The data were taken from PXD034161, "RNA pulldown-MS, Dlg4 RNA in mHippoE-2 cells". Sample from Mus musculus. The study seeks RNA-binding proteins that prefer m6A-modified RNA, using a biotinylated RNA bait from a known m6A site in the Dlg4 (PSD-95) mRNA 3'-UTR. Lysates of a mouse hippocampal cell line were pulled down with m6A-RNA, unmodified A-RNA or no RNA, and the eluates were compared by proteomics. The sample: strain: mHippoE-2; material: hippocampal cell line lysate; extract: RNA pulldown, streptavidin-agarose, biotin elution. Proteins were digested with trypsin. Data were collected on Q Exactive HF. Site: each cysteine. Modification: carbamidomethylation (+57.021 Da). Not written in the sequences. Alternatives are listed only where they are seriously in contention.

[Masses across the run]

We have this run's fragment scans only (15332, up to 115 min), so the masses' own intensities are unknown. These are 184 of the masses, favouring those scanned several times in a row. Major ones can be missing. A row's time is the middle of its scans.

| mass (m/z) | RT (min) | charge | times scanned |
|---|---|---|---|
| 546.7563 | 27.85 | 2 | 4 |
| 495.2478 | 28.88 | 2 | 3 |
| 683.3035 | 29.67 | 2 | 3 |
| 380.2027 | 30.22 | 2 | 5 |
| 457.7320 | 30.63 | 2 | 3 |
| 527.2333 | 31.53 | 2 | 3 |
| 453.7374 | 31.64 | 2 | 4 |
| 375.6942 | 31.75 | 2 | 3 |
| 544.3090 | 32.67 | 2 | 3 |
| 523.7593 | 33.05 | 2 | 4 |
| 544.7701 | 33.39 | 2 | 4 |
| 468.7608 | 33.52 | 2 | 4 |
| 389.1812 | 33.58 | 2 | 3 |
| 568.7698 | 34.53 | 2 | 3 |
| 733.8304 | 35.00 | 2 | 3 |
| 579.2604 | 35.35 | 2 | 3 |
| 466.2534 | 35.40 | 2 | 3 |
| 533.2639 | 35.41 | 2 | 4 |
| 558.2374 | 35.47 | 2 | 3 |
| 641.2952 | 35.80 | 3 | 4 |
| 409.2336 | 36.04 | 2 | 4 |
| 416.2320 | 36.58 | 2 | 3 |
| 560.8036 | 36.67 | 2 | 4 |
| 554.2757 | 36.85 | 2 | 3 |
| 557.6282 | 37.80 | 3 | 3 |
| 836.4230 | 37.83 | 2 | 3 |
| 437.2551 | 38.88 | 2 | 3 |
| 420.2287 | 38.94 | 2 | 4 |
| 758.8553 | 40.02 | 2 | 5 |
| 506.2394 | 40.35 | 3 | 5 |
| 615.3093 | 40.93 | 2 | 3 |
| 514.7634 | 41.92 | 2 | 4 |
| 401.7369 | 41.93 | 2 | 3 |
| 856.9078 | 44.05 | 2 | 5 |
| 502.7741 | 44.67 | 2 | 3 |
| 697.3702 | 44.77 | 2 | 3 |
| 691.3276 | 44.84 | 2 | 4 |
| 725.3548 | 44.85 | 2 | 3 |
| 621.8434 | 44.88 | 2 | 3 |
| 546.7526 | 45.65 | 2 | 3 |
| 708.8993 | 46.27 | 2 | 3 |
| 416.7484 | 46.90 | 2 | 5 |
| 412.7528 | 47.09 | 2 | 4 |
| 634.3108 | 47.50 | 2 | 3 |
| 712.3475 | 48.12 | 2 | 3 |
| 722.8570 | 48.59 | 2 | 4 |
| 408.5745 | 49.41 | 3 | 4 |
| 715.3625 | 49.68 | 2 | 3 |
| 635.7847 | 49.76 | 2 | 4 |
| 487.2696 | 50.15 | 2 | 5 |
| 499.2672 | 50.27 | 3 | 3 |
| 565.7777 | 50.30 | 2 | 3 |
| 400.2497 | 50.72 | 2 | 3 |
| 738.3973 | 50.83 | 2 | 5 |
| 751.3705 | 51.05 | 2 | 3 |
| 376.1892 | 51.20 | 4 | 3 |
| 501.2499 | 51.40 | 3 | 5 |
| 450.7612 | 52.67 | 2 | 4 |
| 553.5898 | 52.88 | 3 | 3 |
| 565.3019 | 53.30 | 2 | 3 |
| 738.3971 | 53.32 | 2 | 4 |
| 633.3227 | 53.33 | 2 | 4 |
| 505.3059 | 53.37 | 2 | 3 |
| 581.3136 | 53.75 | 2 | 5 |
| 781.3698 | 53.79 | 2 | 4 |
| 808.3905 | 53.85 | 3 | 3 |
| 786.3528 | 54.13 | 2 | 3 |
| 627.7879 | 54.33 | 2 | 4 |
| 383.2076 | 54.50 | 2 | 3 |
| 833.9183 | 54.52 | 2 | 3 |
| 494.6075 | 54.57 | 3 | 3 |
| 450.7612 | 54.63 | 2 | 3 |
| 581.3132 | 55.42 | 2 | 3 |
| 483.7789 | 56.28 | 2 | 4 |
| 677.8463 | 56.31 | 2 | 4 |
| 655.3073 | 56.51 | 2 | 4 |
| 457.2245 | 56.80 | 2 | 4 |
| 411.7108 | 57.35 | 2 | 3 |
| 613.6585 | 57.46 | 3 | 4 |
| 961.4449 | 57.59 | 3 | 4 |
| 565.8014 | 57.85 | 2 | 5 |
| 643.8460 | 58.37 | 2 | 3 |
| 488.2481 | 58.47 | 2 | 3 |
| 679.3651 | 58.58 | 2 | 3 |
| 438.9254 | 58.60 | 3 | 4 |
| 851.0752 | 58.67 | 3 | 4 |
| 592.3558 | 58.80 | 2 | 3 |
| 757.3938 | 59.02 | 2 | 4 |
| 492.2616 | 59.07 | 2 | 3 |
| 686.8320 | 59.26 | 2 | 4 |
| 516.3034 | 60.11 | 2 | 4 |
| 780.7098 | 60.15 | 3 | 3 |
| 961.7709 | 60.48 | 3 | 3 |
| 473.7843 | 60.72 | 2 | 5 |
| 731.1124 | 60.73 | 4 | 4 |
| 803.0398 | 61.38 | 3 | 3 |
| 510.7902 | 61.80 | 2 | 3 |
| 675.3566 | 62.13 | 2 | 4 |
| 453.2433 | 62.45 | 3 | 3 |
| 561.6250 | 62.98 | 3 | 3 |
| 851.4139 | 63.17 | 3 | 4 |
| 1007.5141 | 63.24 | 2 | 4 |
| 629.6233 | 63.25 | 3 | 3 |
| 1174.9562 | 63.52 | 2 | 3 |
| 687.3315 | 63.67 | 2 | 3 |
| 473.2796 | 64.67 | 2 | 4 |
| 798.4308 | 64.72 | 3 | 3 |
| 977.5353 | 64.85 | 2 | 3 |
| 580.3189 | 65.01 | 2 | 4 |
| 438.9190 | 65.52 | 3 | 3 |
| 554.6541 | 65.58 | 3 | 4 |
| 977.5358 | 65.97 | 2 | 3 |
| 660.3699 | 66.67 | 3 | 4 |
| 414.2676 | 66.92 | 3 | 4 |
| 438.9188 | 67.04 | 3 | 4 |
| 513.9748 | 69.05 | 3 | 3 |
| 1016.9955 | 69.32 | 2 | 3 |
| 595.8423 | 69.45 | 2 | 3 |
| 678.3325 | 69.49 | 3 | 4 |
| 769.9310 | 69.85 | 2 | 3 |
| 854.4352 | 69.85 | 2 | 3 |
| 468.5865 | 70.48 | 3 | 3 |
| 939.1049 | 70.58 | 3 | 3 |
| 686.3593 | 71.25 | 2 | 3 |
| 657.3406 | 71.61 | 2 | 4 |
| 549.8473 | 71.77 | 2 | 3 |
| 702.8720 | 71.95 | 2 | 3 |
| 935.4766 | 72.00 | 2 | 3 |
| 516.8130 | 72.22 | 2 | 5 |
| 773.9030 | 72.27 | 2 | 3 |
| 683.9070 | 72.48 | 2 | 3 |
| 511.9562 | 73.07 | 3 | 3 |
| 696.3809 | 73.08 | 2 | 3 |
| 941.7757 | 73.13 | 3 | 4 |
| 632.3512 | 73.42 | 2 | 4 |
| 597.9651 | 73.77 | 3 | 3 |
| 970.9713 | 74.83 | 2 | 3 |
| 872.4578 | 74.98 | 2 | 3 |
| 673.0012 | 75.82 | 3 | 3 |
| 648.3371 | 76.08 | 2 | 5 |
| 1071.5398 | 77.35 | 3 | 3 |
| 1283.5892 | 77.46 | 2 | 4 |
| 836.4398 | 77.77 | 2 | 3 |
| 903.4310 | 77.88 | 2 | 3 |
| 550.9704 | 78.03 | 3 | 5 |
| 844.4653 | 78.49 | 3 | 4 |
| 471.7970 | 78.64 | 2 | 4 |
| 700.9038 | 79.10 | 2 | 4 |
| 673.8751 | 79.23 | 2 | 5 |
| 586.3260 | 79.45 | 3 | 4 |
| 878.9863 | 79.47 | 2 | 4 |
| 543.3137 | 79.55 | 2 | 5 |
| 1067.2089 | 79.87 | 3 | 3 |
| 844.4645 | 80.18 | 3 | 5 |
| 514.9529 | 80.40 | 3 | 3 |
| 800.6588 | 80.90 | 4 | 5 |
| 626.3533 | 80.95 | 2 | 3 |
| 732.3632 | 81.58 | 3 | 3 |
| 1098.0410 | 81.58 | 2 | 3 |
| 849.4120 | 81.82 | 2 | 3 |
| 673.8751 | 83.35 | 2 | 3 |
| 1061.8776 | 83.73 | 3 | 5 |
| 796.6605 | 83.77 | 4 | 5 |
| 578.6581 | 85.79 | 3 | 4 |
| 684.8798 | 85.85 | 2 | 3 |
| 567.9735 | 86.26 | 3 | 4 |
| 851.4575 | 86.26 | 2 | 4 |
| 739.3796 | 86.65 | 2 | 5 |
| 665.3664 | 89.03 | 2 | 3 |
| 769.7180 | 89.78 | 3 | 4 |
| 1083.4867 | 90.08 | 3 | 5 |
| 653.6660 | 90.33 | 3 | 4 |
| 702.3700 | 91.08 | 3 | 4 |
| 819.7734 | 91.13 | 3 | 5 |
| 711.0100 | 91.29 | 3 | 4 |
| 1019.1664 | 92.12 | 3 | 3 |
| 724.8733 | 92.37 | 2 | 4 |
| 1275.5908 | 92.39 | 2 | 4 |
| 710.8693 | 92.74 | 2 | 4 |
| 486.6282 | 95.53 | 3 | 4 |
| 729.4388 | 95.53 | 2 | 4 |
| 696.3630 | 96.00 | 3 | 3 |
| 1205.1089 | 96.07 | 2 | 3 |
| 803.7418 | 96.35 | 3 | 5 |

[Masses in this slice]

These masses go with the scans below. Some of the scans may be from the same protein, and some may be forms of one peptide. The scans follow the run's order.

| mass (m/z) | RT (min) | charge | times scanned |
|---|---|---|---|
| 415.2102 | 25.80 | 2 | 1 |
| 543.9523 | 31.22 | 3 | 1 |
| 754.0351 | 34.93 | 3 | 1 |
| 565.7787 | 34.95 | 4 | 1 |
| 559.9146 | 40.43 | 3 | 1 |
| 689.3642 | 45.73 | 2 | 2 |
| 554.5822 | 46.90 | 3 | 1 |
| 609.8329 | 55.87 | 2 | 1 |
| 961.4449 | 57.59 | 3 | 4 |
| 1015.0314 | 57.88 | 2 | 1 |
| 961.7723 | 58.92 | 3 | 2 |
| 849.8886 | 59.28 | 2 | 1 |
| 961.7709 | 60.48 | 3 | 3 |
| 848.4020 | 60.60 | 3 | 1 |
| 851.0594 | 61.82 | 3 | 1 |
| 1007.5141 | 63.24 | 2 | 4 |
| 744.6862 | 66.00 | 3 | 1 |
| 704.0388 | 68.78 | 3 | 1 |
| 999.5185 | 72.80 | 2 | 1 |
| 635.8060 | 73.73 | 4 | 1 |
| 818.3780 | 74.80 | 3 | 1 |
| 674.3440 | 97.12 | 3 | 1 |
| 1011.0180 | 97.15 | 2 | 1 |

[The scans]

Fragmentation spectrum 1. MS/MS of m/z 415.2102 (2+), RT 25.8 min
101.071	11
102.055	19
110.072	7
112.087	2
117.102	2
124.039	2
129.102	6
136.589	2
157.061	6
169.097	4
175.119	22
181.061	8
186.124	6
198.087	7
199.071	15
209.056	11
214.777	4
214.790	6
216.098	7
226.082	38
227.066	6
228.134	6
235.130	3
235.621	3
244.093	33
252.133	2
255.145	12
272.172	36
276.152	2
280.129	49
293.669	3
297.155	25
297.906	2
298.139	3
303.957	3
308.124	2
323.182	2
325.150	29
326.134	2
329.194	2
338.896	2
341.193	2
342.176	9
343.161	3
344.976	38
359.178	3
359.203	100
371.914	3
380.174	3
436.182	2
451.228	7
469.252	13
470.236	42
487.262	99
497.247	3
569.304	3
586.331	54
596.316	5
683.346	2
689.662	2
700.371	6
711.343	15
Explained peaks: 175.119 y1, 272.172 y2, 359.203 y3, 487.262 y4, 586.331 y5, 293.669 y5++, 700.371 y6, 244.093 b2, 343.161 b3, 255.145 y2-NH3, 341.193 y3-H2O, 342.176 y3-NH3, 469.252 y4-H2O, 470.236 y4-NH3, 235.130 y4-H2O++, 235.621 y4-NH3++, 569.304 y5-NH3, 683.346 y6-NH3, 226.082 b2-H2O, 227.066 b2-NH3, 325.150 b3-H2O, 326.134 b3-NH3, 102.055 a1, 216.098 a2, 228.134 VQ internal, 101.071 immonium Q, 112.087 immonium R-NH3
Match: ENVQSPR
Confidence: 0.99
Other candidates: none
From: Nestin (Nes, Q6P5H2)

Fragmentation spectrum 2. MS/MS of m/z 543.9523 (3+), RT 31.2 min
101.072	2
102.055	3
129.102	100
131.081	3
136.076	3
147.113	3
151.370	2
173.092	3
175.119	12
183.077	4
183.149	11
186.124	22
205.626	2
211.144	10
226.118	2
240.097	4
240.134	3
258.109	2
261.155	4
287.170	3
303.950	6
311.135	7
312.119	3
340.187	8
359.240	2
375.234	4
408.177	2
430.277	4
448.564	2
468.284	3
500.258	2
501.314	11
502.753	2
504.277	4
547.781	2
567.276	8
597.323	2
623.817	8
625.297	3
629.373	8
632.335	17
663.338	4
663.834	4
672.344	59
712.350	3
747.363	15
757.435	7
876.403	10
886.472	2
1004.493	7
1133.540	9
Explained peaks: 175.119 y1, 375.234 y3, 504.277 y4, 632.335 y5, 747.363 y6, 876.403 y7, 1004.493 y8, 502.753 y8++, 1133.540 y9, 567.276 y9++, 623.817 y10++, 672.344 y11++, 448.564 y11+++, 287.170 b3, 663.338 y11-H2O++, 663.834 y11-NH3++, 131.081 a2, 340.187 PLE internal, 468.284 KPLE internal, 597.323 PLEKE internal, 712.350 PLEKEN[Deamidated] internal, 101.072 immonium Q, 102.055 immonium E
Match: TGKPLEKEN[Deamidated]QESLR
Confidence: 0.98
Other candidates: none
From: Nestin (Nes, Q6P5H2)

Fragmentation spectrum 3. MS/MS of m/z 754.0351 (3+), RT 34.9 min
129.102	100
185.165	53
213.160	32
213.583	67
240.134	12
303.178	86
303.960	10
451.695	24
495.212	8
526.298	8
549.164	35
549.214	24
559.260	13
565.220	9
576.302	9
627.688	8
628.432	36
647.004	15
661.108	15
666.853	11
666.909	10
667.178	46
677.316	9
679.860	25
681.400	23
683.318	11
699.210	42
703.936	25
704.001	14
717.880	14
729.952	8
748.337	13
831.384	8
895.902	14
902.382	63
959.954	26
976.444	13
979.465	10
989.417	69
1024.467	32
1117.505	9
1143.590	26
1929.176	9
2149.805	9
Explained peaks: 303.178 y2, 902.382 y7, 451.695 y7++, 989.417 y8, 495.212 y8++, 1117.505 y9, 559.260 y9++, 831.384 y14++, 895.902 y15++, 959.954 y16++, 1024.467 y17++, 683.318 y17+++, 213.160 b2, 1143.590 b10, 679.860 b12++, 979.465 b17++, 185.165 a2
Match: LVEKESQESLKSPEEEDQR
Confidence: 0.90
Other candidates: none
From: Nestin (Nes, Q6P5H2)

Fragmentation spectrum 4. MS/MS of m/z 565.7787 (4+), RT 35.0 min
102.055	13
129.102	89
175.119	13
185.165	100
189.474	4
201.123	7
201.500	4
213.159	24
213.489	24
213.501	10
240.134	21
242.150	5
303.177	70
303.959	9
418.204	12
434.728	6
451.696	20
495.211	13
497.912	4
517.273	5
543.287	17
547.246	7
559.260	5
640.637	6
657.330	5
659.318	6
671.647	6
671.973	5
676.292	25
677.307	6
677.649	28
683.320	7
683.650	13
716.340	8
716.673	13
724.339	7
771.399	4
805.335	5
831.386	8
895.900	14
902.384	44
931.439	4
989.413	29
The same neutral mass as scan 3, at another charge and at about the same time. Shared peaks include scan 3's y7, y7++, y8, y8++, y9++, y14++, y15++ and y17+++.
Explained peaks: 175.119 y1, 303.177 y2, 418.204 y3, 547.246 y4, 676.292 y5, 805.335 y6, 902.384 y7, 451.696 y7++, 989.413 y8, 495.211 y8++, 559.260 y9++, 659.318 y11++, 831.386 y14++, 895.900 y15++, 683.320 y17+++, 716.340 y18+++, 213.159 b2, 185.165 a2, 201.123 SL internal, 102.055 immonium E, 683.650 y17+++ 13C, 716.673 y18+++ 13C
Match: LVEKESQESLKSPEEEDQR
Confidence: 0.99
Other candidates: none
From: Nestin (Nes, Q6P5H2)

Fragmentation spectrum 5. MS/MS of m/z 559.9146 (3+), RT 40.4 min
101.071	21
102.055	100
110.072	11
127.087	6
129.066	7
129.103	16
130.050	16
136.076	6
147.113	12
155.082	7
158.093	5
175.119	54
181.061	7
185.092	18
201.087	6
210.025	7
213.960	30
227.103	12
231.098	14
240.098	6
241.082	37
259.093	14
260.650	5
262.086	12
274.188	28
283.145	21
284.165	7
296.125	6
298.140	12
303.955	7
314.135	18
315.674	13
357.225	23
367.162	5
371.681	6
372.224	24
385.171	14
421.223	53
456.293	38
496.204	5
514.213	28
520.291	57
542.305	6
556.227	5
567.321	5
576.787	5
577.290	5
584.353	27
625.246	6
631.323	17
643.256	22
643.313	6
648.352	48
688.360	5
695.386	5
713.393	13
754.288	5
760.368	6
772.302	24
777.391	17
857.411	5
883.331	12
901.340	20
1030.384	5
Explained peaks: 175.119 y1, 274.188 y2, 421.223 y3, 520.291 y4, 260.650 y4++, 648.352 y5, 777.391 y6, 185.092 b2, 314.135 b3, 385.171 b4, 514.213 b5, 643.256 b6, 772.302 b7, 901.340 b8, 1030.384 b9, 158.093 y1-NH3, 357.225 y3-CH4SO, 456.293 y4-CH4SO, 584.353 y5-CH4SO, 631.323 y5-NH3, 713.393 y6-CH4SO, 760.368 y6-NH3, 296.125 b3-H2O, 367.162 b4-H2O, 496.204 b5-H2O, 625.246 b6-H2O, 754.288 b7-H2O, 883.331 b8-H2O, 201.087 EA internal, 227.103 PE internal, 231.098 EE-CO internal, 241.082 EE-H2O internal, 259.093 EE internal, 298.140 PEA internal, 556.227 PEAEE internal, 101.071 immonium Q, 102.055 immonium E
Match: SPEAEEEEEQVM[Oxidation]VR
Confidence: 0.99
Other candidates: none
From: Nestin (Nes, Q6P5H2)

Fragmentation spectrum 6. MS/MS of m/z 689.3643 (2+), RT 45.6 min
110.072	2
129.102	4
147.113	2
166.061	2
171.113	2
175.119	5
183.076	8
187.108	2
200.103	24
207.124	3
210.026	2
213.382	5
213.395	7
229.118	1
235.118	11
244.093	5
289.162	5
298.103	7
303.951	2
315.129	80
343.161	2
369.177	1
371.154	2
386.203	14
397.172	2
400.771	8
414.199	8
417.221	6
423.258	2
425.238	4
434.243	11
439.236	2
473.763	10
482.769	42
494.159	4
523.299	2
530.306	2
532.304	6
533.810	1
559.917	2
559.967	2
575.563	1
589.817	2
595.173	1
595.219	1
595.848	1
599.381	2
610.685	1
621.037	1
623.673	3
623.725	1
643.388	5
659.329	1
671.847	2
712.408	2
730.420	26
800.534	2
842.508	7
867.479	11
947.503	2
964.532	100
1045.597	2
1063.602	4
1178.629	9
Explained peaks: 175.119 y1, 289.162 y3, 417.221 y4, 530.306 y5, 643.388 y6, 730.420 y7, 867.479 y8, 434.243 y8++, 964.532 y9, 482.769 y9++, 1063.602 y10, 532.304 y10++, 1178.629 y11, 589.817 y11++, 200.103 b2, 315.129 b3, 414.199 b4, 712.408 y7-H2O, 425.238 y8-H2O++, 947.503 y9-NH3, 473.763 y9-H2O++, 1045.597 y10-H2O, 523.299 y10-H2O++, 183.076 b2-NH3, 298.103 b3-NH3, 397.172 b4-NH3, 386.203 a4, 207.124 PH-CO internal, 235.118 PH internal, 244.093 QD internal, 343.161 QDV internal, 110.072 immonium H
Match: AQDVPHSLLQGGR
Confidence: 0.99
Other candidates: none
From: Nestin (Nes, Q6P5H2)

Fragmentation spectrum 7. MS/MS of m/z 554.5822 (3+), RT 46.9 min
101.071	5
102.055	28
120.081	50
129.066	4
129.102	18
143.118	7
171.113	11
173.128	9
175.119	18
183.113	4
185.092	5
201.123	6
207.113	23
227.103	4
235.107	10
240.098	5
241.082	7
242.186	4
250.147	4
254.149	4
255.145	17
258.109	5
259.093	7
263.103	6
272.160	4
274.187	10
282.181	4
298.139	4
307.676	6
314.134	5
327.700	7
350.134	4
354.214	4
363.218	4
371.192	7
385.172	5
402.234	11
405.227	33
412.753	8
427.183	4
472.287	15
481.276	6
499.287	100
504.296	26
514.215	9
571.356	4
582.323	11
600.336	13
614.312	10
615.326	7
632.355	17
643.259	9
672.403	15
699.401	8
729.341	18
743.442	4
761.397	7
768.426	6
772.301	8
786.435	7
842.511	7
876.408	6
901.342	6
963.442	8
Against scan 5, the neutral mass is about 16.00 Da lighter. The peaks in common include scan 5's b3, b4, b5, b6, b7, b8, y1 and y2. Moved by the same mass: that scan's y3 to 405.227, y4 to 504.296, y5 to 632.355, y6 to 761.397.
Explained peaks: 175.119 y1, 274.187 y2, 405.227 y3, 504.296 y4, 632.355 y5, 761.397 y6, 185.092 b2, 314.134 b3, 385.172 b4, 514.215 b5, 643.259 b6, 772.301 b7, 901.342 b8, 615.326 y5-NH3, 298.139 PEA internal, 427.183 PEAE internal, 101.071 immonium Q, 102.055 immonium E
Match: SPEAEEEEEQVMVR
Confidence: 0.99
Other candidates: none
From: Nestin (Nes, Q6P5H2)
Likely also present: LKGEATVSFDDPPSAK, charge 3, m/z 554.62; its peaks: 242.186 b2, 402.234 y4, 499.287 b5, 600.336 b6, 614.312 y6, 699.401 b7, 729.341 y7, 786.435 b8, 876.408 y8, 963.442 y9

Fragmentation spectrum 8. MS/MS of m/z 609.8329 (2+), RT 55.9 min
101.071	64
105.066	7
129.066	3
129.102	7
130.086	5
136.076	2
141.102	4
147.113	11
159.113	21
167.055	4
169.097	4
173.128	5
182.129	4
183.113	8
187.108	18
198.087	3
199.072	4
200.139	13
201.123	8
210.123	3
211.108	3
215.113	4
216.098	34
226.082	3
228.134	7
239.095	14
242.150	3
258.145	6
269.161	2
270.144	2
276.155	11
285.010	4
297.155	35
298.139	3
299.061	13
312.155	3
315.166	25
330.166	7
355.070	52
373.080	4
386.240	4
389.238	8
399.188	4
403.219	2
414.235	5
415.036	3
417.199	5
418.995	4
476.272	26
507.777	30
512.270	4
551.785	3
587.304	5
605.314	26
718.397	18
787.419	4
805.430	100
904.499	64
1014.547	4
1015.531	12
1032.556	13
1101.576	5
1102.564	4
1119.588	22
Explained peaks: 147.113 y1, 276.155 y2, 389.238 y3, 476.272 y4, 605.314 y5, 718.397 y6, 805.430 y7, 403.219 y7++, 904.499 y8, 1032.556 y9, 1119.588 y10, 187.108 b2, 315.166 b3, 414.235 b4, 129.102 y1-H2O, 130.086 y1-NH3, 258.145 y2-H2O, 587.304 y5-H2O, 787.419 y7-H2O, 1014.547 y9-H2O, 1015.531 y9-NH3, 507.777 y9-H2O++, 1101.576 y10-H2O, 1102.564 y10-NH3, 551.785 y10-NH3++, 169.097 b2-H2O, 297.155 b3-H2O, 298.139 b3-NH3, 159.113 a2, 386.240 a4, 173.128 SL-CO internal, 183.113 SL-H2O internal, 198.087 SQ-H2O internal, 200.139 QV-CO internal, 201.123 SL internal, 216.098 SQ internal, 228.134 QV internal, 312.155 SLE-H2O internal, 330.166 SLE internal, 417.199 SLES internal, 101.071 immonium Q
Match: VSQVSLESLEK
Confidence: 0.99
Other candidates: none
From: Nestin (Nes, Q6P5H2)

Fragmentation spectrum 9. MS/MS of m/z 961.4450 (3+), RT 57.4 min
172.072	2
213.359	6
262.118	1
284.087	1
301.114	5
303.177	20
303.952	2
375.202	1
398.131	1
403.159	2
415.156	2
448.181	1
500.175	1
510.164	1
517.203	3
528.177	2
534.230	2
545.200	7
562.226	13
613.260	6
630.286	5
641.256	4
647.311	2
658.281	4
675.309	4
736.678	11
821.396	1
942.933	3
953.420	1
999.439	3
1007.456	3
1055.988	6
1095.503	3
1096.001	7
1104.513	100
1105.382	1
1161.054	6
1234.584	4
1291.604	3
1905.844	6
Explained peaks: 303.177 y2, 999.439 y8, 821.396 y14++, 942.933 y16++, 1007.456 y17++, 1055.988 y18++, 1104.513 y19++, 1161.054 y20++, 1234.584 y21++, 1291.604 y22++, 172.072 b2, 301.114 b3, 415.156 b4, 562.226 b5, 675.309 b6, 1096.001 y19-NH3++, 284.087 b3-NH3, 398.131 b4-NH3, 545.200 b5-NH3, 658.281 b6-NH3, 1095.503 b20-NH3++, 534.230 a5, 647.311 a6, 262.118 NF internal, 375.202 NFI internal, 448.181 GENF internal
Match: NGENFIPPENETQGSLRPPEEEDQR
Confidence: 0.90
Other candidates: none
From: Nestin (Nes, Q6P5H2)

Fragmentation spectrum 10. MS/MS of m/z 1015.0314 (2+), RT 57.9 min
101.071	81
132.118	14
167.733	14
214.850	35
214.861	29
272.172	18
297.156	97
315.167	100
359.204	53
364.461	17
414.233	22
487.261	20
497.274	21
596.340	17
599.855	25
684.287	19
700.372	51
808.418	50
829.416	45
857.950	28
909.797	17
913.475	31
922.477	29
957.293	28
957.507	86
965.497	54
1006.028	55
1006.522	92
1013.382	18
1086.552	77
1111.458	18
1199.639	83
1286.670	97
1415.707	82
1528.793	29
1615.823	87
Relative to scan 8, the neutral mass is about 810.40 Da heavier. Shared peaks include that scan's b3 and b4. Shifted by that mass: scan 8's y1 to 957.507 (y8 here), y2 to 1086.552 (y9 here), y3 to 1199.639 (y10 here), y4 to 1286.670 (y11 here), y5 to 1415.707 (y12 here).
Explained peaks: 272.172 y2, 359.204 y3, 487.261 y4, 700.372 y6, 829.416 y7, 957.507 y8, 1086.552 y9, 1199.639 y10, 1286.670 y11, 1415.707 y12, 1528.793 y13, 1615.823 y14, 808.418 y14++, 857.950 y15++, 965.497 y17++, 315.167 b3, 414.233 b4, 913.475 y16-NH3++, 297.156 b3-H2O, 596.340 b6-H2O, 1006.028 p-H2O++, 1006.522 p-NH3++, 101.071 immonium Q
Match: VSQVSLESLEKENVQSPR
Confidence: 0.99
Other candidates: none
From: Nestin (Nes, Q6P5H2)

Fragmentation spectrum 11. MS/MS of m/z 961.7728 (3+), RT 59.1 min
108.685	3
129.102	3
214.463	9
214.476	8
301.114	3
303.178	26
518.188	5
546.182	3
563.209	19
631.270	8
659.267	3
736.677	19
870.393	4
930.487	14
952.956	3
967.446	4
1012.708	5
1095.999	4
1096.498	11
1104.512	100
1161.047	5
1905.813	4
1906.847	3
Explained peaks: 303.178 y2, 1161.047 y20++, 301.114 b3, 563.209 b5, 870.393 b8, 1104.512 b20++, 546.182 b5-NH3, 659.267 b6-NH3, 1095.999 b20-NH3++
Match: NGEN[Deamidated]FIPPENETQGSLRPPEEEDQR
Confidence: 0.40
Other candidates: N[Deamidated]GENFIPPENETQGSLRPPEEEDQR 0.15; something unlisted 0.45
The site of the modification is ambiguous.
From: Nestin (Nes, Q6P5H2), if the peptide is right

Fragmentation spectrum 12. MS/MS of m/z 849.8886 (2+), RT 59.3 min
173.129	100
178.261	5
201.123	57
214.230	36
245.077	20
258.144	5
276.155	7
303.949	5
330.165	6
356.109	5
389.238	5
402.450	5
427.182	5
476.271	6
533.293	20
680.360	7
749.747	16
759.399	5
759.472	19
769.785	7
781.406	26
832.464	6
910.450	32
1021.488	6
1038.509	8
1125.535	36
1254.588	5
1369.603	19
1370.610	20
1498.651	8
Explained peaks: 276.155 y2, 389.238 y3, 476.271 y4, 533.293 y5, 680.360 y6, 781.406 y7, 910.450 y8, 1038.509 y9, 1125.535 y10, 1254.588 y11, 1369.603 y12, 1498.651 y13, 201.123 b2, 330.165 b3, 258.144 y2-H2O, 1021.488 y9-NH3, 427.182 b4-H2O, 173.129 a2, 245.077 ED internal, 1370.610 y12 13C
Match: SLEDESQETFGSLEK
Confidence: 0.99
Other candidates: none
From: Nestin (Nes, Q6P5H2)

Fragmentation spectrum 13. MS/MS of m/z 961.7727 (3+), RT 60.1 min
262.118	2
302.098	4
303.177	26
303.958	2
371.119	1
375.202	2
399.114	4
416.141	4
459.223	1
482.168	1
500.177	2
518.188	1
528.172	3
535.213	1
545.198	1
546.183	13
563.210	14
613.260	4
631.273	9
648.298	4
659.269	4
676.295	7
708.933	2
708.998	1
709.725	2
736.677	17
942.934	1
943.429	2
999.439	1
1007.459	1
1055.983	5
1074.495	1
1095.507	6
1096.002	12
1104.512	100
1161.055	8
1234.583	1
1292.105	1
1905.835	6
Compared with scan 9, the neutral mass is about 0.98 Da heavier. The peaks in common include scan 9's y2, y17++, y18++, y20++ and y21++. Moved by the same mass: that scan's b3 to 302.098, b4 to 416.141, b5 to 563.210, b6 to 676.295.
Explained peaks: 303.177 y2, 1007.459 y17++, 1055.983 y18++, 1161.055 y20++, 1234.583 y21++, 302.098 b3, 416.141 b4, 563.210 b5, 676.295 b6, 999.439 b9, 942.934 b17++, 1104.512 b20++, 399.114 b4-NH3, 545.198 b5-H2O, 546.183 b5-NH3, 659.269 b6-NH3, 1095.507 b20-H2O++, 1096.002 b20-NH3++, 535.213 a5, 648.298 a6, 262.118 NF internal, 375.202 NFI internal, 943.429 b17++ 13C
Match: N[Deamidated]GENFIPPENETQGSLRPPEEEDQR
Confidence: 0.75
Other candidates: NGEN[Deamidated]FIPPENETQGSLRPPEEEDQR 0.05; something unlisted 0.20
The site of the modification is ambiguous.
From: Nestin (Nes, Q6P5H2)

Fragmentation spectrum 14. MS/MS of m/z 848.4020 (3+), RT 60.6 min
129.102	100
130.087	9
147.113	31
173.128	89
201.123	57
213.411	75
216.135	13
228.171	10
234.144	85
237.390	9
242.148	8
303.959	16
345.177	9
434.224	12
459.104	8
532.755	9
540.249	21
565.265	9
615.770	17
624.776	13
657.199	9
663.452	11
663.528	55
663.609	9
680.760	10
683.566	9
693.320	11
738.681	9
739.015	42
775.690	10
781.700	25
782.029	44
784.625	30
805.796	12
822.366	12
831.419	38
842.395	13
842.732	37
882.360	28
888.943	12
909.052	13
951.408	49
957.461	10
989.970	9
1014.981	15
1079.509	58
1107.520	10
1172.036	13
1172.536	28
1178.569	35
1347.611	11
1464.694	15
Explained peaks: 147.113 y1, 234.144 y2, 434.224 y4, 565.265 y5, 693.320 y6, 822.366 y7, 951.408 y8, 1079.509 y9, 540.249 y9++, 1178.569 y10, 831.419 y15++, 888.943 y16++, 957.461 y17++, 1107.520 y20++, 738.681 y20+++, 1172.036 y21++, 781.700 y21+++, 201.123 b2, 882.360 b8, 1464.694 b14, 989.970 b18++, 129.102 y1-H2O, 130.087 y1-NH3, 216.135 y2-H2O, 345.177 y3-H2O, 624.776 b12-H2O++, 1347.611 b13-H2O, 173.128 a2, 842.395 p-H2O+++, 842.732 p-NH3+++, 228.171 VK internal, 782.029 y21+++ 13C, 1172.536 y21++ 13C
Match: SLEGENHDPLSSVVKEEQMAESK
Confidence: 0.99
Other candidates: none
From: Nestin (Nes, Q6P5H2)

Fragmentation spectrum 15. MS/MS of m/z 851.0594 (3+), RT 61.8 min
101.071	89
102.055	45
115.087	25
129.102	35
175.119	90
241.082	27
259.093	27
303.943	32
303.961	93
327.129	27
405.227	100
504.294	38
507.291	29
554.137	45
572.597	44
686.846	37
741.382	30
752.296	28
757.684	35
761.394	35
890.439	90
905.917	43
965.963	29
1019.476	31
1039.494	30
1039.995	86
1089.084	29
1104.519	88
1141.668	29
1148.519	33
Compared with scan 7, the neutral mass is about 889.43 Da heavier. Shared peaks include scan 7's y1, y3, y4 and y6.
Explained peaks: 175.119 y1, 405.227 y3, 504.294 y4, 761.394 y6, 1019.476 y8, 1148.519 y9, 965.963 y16++, 1039.494 y17++, 890.439 b7, 327.129 b3-H2O, 102.055 a1, 101.071 immonium Q
Match: ESQEFLRSPEAEEEEEQVMVR
Confidence: 0.90
Other candidates: none
From: Nestin (Nes, Q6P5H2)

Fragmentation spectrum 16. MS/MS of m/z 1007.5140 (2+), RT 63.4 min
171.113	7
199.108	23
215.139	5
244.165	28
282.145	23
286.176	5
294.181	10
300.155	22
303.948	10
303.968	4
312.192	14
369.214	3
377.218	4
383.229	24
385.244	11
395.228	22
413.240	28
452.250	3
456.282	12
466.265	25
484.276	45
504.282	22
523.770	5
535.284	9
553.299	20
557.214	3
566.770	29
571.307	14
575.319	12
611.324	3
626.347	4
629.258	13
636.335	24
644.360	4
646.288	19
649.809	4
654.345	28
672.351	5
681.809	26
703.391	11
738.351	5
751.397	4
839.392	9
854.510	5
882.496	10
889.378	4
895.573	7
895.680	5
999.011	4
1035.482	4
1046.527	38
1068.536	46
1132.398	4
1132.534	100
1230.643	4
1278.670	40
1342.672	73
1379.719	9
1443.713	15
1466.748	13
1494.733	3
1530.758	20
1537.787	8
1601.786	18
Explained peaks: 244.165 y2, 504.282 y4, 575.319 y5, 1035.482 y9, 1132.534 y10, 566.770 y10++, 1342.672 y12, 1443.713 y13, 1530.758 y14, 1601.786 y15, 199.108 b2, 300.155 b3, 413.240 b4, 484.276 b5, 571.307 b6, 672.351 b7, 882.496 b9, 1068.536 y10-CH4SO, 1278.670 y12-CH4SO, 1379.719 y13-CH4SO, 1466.748 y14-CH4SO, 1537.787 y15-CH4SO, 282.145 b3-H2O, 395.228 b4-H2O, 466.265 b5-H2O, 553.299 b6-H2O, 654.345 b7-H2O, 751.397 b8-H2O, 171.113 a2, 385.244 a4, 456.282 a5, 644.360 a7, 215.139 TL internal, 286.176 TLA internal, 294.181 PTL-H2O internal, 312.192 PTL internal, 383.229 PTLA internal, 629.258 PPM[Oxidation]SEA internal
Match: TPTLASTPIPPM[Oxidation]SEAPYPK
Confidence: 0.99
Other candidates: none
From: Nestin (Nes, Q6P5H2)

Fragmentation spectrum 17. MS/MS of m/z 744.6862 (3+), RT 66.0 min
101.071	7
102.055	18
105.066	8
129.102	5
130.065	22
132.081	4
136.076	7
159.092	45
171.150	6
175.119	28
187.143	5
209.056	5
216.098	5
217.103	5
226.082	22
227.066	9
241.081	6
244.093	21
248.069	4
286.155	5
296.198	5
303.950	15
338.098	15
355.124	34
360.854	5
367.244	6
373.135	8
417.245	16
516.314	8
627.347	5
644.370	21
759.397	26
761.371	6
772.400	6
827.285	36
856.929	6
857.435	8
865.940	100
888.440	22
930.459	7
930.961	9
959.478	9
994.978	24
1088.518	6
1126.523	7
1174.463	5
Explained peaks: 175.119 y1, 417.245 y3, 516.314 y4, 644.370 y5, 759.397 y6, 888.440 y7, 959.478 y8, 1088.518 y9, 865.940 y14++, 930.459 y15++, 994.978 y16++, 244.093 b2, 373.135 b3, 286.155 y2-H2O, 627.347 y5-NH3, 856.929 y14-H2O++, 226.082 b2-H2O, 227.066 b2-NH3, 355.124 b3-H2O, 1126.523 b9-H2O, 102.055 a1, 216.098 a2, 367.244 PLR internal, 772.400 PLRFEE internal, 101.071 immonium Q, 857.435 y14-H2O++ 13C, 930.961 y15++ 13C
Match: ENQ[Deamidated]EPLRFEEAEDQVLER
Confidence: 0.90
Other candidates: none
From: Nestin (Nes, Q6P5H2)

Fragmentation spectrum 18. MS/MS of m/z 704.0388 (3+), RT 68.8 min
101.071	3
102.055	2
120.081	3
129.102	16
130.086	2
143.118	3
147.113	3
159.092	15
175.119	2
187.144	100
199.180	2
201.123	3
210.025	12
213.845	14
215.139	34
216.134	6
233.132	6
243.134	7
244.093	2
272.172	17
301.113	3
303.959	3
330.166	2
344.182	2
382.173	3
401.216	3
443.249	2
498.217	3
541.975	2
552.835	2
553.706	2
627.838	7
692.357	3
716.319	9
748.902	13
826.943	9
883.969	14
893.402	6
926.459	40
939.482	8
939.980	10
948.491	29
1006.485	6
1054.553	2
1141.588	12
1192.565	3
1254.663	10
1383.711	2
Explained peaks: 175.119 y1, 272.172 y2, 401.216 y3, 716.319 y6, 926.459 y8, 1054.553 y9, 1141.588 y10, 1254.663 y11, 627.838 y11++, 1383.711 y12, 692.357 y12++, 748.902 y13++, 826.943 y15++, 883.969 y16++, 948.491 y17++, 215.139 b2, 344.182 b3, 939.482 y17-H2O++, 939.980 y17-NH3++, 498.217 b5-NH3, 187.144 a2, 201.123 LS internal, 216.134 SK internal, 243.134 LE internal, 244.093 EN internal, 301.113 ENG internal, 330.166 ELS internal, 443.249 LELS internal, 102.055 immonium E
Match: TLENGVLELSKPLGEEEPR
Confidence: 0.99
Other candidates: none
From: Nestin (Nes, Q6P5H2)

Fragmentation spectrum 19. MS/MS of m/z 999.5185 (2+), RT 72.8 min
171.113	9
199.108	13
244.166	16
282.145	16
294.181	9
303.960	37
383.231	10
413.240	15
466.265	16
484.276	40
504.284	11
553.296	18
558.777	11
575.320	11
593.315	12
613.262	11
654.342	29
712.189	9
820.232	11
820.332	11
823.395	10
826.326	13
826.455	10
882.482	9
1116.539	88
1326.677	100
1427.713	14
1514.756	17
Relative to scan 16, the neutral mass is about 15.99 Da lighter. Shared peaks include scan 16's b2, b4, b5, y2, y4 and y5. Moved by the same mass, divided by the ion's charge: that scan's y10 to 1116.539, y10++ to 558.777, y12 to 1326.677, y13 to 1427.713, y14 to 1514.756.
Explained peaks: 244.166 y2, 504.284 y4, 575.320 y5, 1116.539 y10, 558.777 y10++, 1326.677 y12, 1427.713 y13, 1514.756 y14, 199.108 b2, 413.240 b4, 484.276 b5, 282.145 b3-H2O, 466.265 b5-H2O, 553.296 b6-H2O, 654.342 b7-H2O, 171.113 a2, 383.231 PTLA internal, 613.262 PPMSEA internal
Match: TPTLASTPIPPMSEAPYPK
Confidence: 0.99
Other candidates: none
From: Nestin (Nes, Q6P5H2)

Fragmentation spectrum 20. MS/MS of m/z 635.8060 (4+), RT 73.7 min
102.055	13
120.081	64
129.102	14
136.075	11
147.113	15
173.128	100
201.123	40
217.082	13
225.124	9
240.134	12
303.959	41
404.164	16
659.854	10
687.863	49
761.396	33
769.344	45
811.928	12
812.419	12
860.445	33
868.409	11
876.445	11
Explained peaks: 860.445 y7, 687.863 y12++, 761.396 y13++, 811.928 y14++, 876.445 y15++, 201.123 b2, 173.128 a2, 217.082 ES internal, 102.055 immonium E, 120.081 immonium F
Match: SLEDESQETFGSLEKENLESLR
Confidence: 0.90
Other candidates: none
From: Nestin (Nes, Q6P5H2)

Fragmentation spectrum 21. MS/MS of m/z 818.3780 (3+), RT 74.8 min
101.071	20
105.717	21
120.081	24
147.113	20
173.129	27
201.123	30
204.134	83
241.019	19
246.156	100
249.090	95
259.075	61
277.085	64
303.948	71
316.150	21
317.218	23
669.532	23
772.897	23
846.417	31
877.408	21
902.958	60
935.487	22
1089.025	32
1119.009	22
Explained peaks: 147.113 y1, 204.134 y2, 317.218 y3, 772.897 y14++, 846.417 y15++, 902.958 y16++, 1089.025 y19++, 277.085 b2, 259.075 b2-H2O, 249.090 a2, 173.129 TV-CO internal, 201.123 TV internal, 101.071 immonium Q, 120.081 immonium F
Match: M[Oxidation]EDQELM[Oxidation]SPEHTLETVSFLGK
Confidence: 0.90
Other candidates: none
From: Nestin (Nes, Q6P5H2)

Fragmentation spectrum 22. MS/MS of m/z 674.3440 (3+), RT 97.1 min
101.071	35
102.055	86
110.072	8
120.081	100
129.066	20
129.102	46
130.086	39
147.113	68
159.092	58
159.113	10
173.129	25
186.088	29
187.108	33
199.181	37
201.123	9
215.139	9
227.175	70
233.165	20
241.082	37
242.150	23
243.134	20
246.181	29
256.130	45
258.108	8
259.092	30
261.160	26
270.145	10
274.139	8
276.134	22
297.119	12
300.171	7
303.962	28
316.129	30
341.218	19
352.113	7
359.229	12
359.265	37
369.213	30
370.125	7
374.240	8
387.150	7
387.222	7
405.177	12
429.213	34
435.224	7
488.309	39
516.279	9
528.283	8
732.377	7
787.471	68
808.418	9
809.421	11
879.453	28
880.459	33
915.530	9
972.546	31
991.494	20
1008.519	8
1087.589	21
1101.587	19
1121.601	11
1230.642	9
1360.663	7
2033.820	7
Explained peaks: 147.113 y1, 246.181 y2, 359.265 y3, 488.309 y4, 787.471 y6, 915.530 y7, 972.546 y8, 1101.587 y9, 1230.642 y10, 187.108 b2, 274.139 b3, 387.222 b4, 129.102 y1-H2O, 130.086 y1-NH3, 256.130 b3-H2O, 369.213 b4-H2O, 516.279 b5-H2O, 159.113 a2, 359.229 a4, 173.129 SI-CO internal, 186.088 GQ internal, 201.123 SI internal, 215.139 EL-CO internal, 233.165 IF-CO internal, 241.082 EE-H2O internal, 242.150 QI internal, 243.134 EL internal, 258.108 QE internal, 259.092 EE internal, 261.160 IF internal, 276.134 FQ internal, 300.171 IW internal, 316.129 WE internal, 387.150 QEE internal, 405.177 FQE internal, 429.213 IWE internal, 435.224 SSIF internal, 528.283 WELV internal, 101.071 immonium Q, 102.055 immonium E, 120.081 immonium F, 159.092 immonium W
Match: VSSIFQEEEGQIWELVK
Confidence: 0.99
Other candidates: none
From: Nestin (Nes, Q6P5H2)

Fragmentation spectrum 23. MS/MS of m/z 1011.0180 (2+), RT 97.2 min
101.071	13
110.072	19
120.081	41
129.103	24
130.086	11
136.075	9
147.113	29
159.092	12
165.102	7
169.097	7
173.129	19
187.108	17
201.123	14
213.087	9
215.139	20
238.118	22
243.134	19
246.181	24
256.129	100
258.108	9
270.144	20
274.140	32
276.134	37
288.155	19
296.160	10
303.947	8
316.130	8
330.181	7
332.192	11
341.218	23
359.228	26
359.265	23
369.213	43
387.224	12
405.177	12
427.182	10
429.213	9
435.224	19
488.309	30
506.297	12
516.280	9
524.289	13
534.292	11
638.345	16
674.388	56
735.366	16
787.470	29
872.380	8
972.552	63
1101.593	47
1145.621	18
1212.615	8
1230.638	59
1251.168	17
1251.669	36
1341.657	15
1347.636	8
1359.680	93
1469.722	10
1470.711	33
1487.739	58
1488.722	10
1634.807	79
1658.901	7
The same neutral mass as scan 22, in a different charge state and at about the same time. Recurring here: that scan's y1, y2, y3, y4, y6, y8, y9 and y10.
Explained peaks: 147.113 y1, 246.181 y2, 359.265 y3, 488.309 y4, 674.388 y5, 787.470 y6, 972.552 y8, 1101.593 y9, 1230.638 y10, 1359.680 y11, 1487.739 y12, 1634.807 y13, 187.108 b2, 274.140 b3, 387.224 b4, 534.292 b5, 1347.636 b12, 129.103 y1-H2O, 130.086 y1-NH3, 1341.657 y11-H2O, 1469.722 y12-H2O, 1470.711 y12-NH3, 735.366 y12-H2O++, 169.097 b2-H2O, 256.129 b3-H2O, 369.213 b4-H2O, 516.280 b5-H2O, 359.228 a4, 506.297 a5, 173.129 SI-CO internal, 201.123 SI internal, 215.139 EL-CO internal, 243.134 EL internal, 258.108 QE internal, 270.144 SSI-H2O internal, 276.134 FQ internal, 288.155 SSI internal, 316.130 WE internal, 405.177 FQE internal, 429.213 IWE internal, 435.224 SSIF internal, 101.071 immonium Q, 120.081 immonium F, 159.092 immonium W
Match: VSSIFQEEEGQIWELVK
Confidence: 0.99
Other candidates: none
From: Nestin (Nes, Q6P5H2)

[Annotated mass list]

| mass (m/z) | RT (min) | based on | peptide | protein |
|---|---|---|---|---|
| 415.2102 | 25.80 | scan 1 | ENVQSPR | Nes |
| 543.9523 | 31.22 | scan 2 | TGKPLEKEN[Deamidated]QESLR | Nes |
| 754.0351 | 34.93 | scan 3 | LVEKESQESLKSPEEEDQR | Nes |
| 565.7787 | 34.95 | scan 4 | LVEKESQESLKSPEEEDQR | Nes |
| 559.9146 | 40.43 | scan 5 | SPEAEEEEEQVM[Oxidation]VR | Nes |
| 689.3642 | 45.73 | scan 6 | AQDVPHSLLQGGR | Nes |
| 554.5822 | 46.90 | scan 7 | SPEAEEEEEQVMVR | Nes |
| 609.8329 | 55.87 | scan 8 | VSQVSLESLEK | Nes |
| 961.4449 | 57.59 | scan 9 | NGENFIPPENETQGSLRPPEEEDQR | Nes |
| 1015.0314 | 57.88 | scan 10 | VSQVSLESLEKENVQSPR | Nes |
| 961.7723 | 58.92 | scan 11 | NGEN[Deamidated]FIPPENETQGSLRPPEEEDQR (only a guess) | Nes, if the peptide is right |
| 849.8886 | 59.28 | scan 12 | SLEDESQETFGSLEK | Nes |
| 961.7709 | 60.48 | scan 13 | N[Deamidated]GENFIPPENETQGSLRPPEEEDQR (site uncertain) | Nes |
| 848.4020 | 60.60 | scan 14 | SLEGENHDPLSSVVKEEQMAESK | Nes |
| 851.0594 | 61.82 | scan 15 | ESQEFLRSPEAEEEEEQVMVR | Nes |
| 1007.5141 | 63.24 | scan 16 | TPTLASTPIPPM[Oxidation]SEAPYPK | Nes |
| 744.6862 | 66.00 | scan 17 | ENQ[Deamidated]EPLRFEEAEDQVLER | Nes |
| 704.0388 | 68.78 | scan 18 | TLENGVLELSKPLGEEEPR | Nes |
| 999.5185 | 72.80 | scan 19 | TPTLASTPIPPMSEAPYPK | Nes |
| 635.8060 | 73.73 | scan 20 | SLEDESQETFGSLEKENLESLR | Nes |
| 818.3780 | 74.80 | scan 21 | M[Oxidation]EDQELM[Oxidation]SPEHTLETVSFLGK | Nes |
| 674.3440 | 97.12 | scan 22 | VSSIFQEEEGQIWELVK | Nes |
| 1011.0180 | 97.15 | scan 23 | VSSIFQEEEGQIWELVK | Nes |

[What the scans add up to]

- Scans 1, 2, 3, 4, 5, 6, 7, 8, 9, 10, 12, 13, 14, 15, 16, 17, 18, 19, 20, 21, 22 and 23: 17 peptides of Nestin (Nes, Q6P5H2). These scans cover residues 383-401, 407-419, 483-499, 597-636, 702-719, 808-840, 879-896, 924-948, 956-999 and 1010-1031 of its 1864 residues. Scan 11 may belong here too.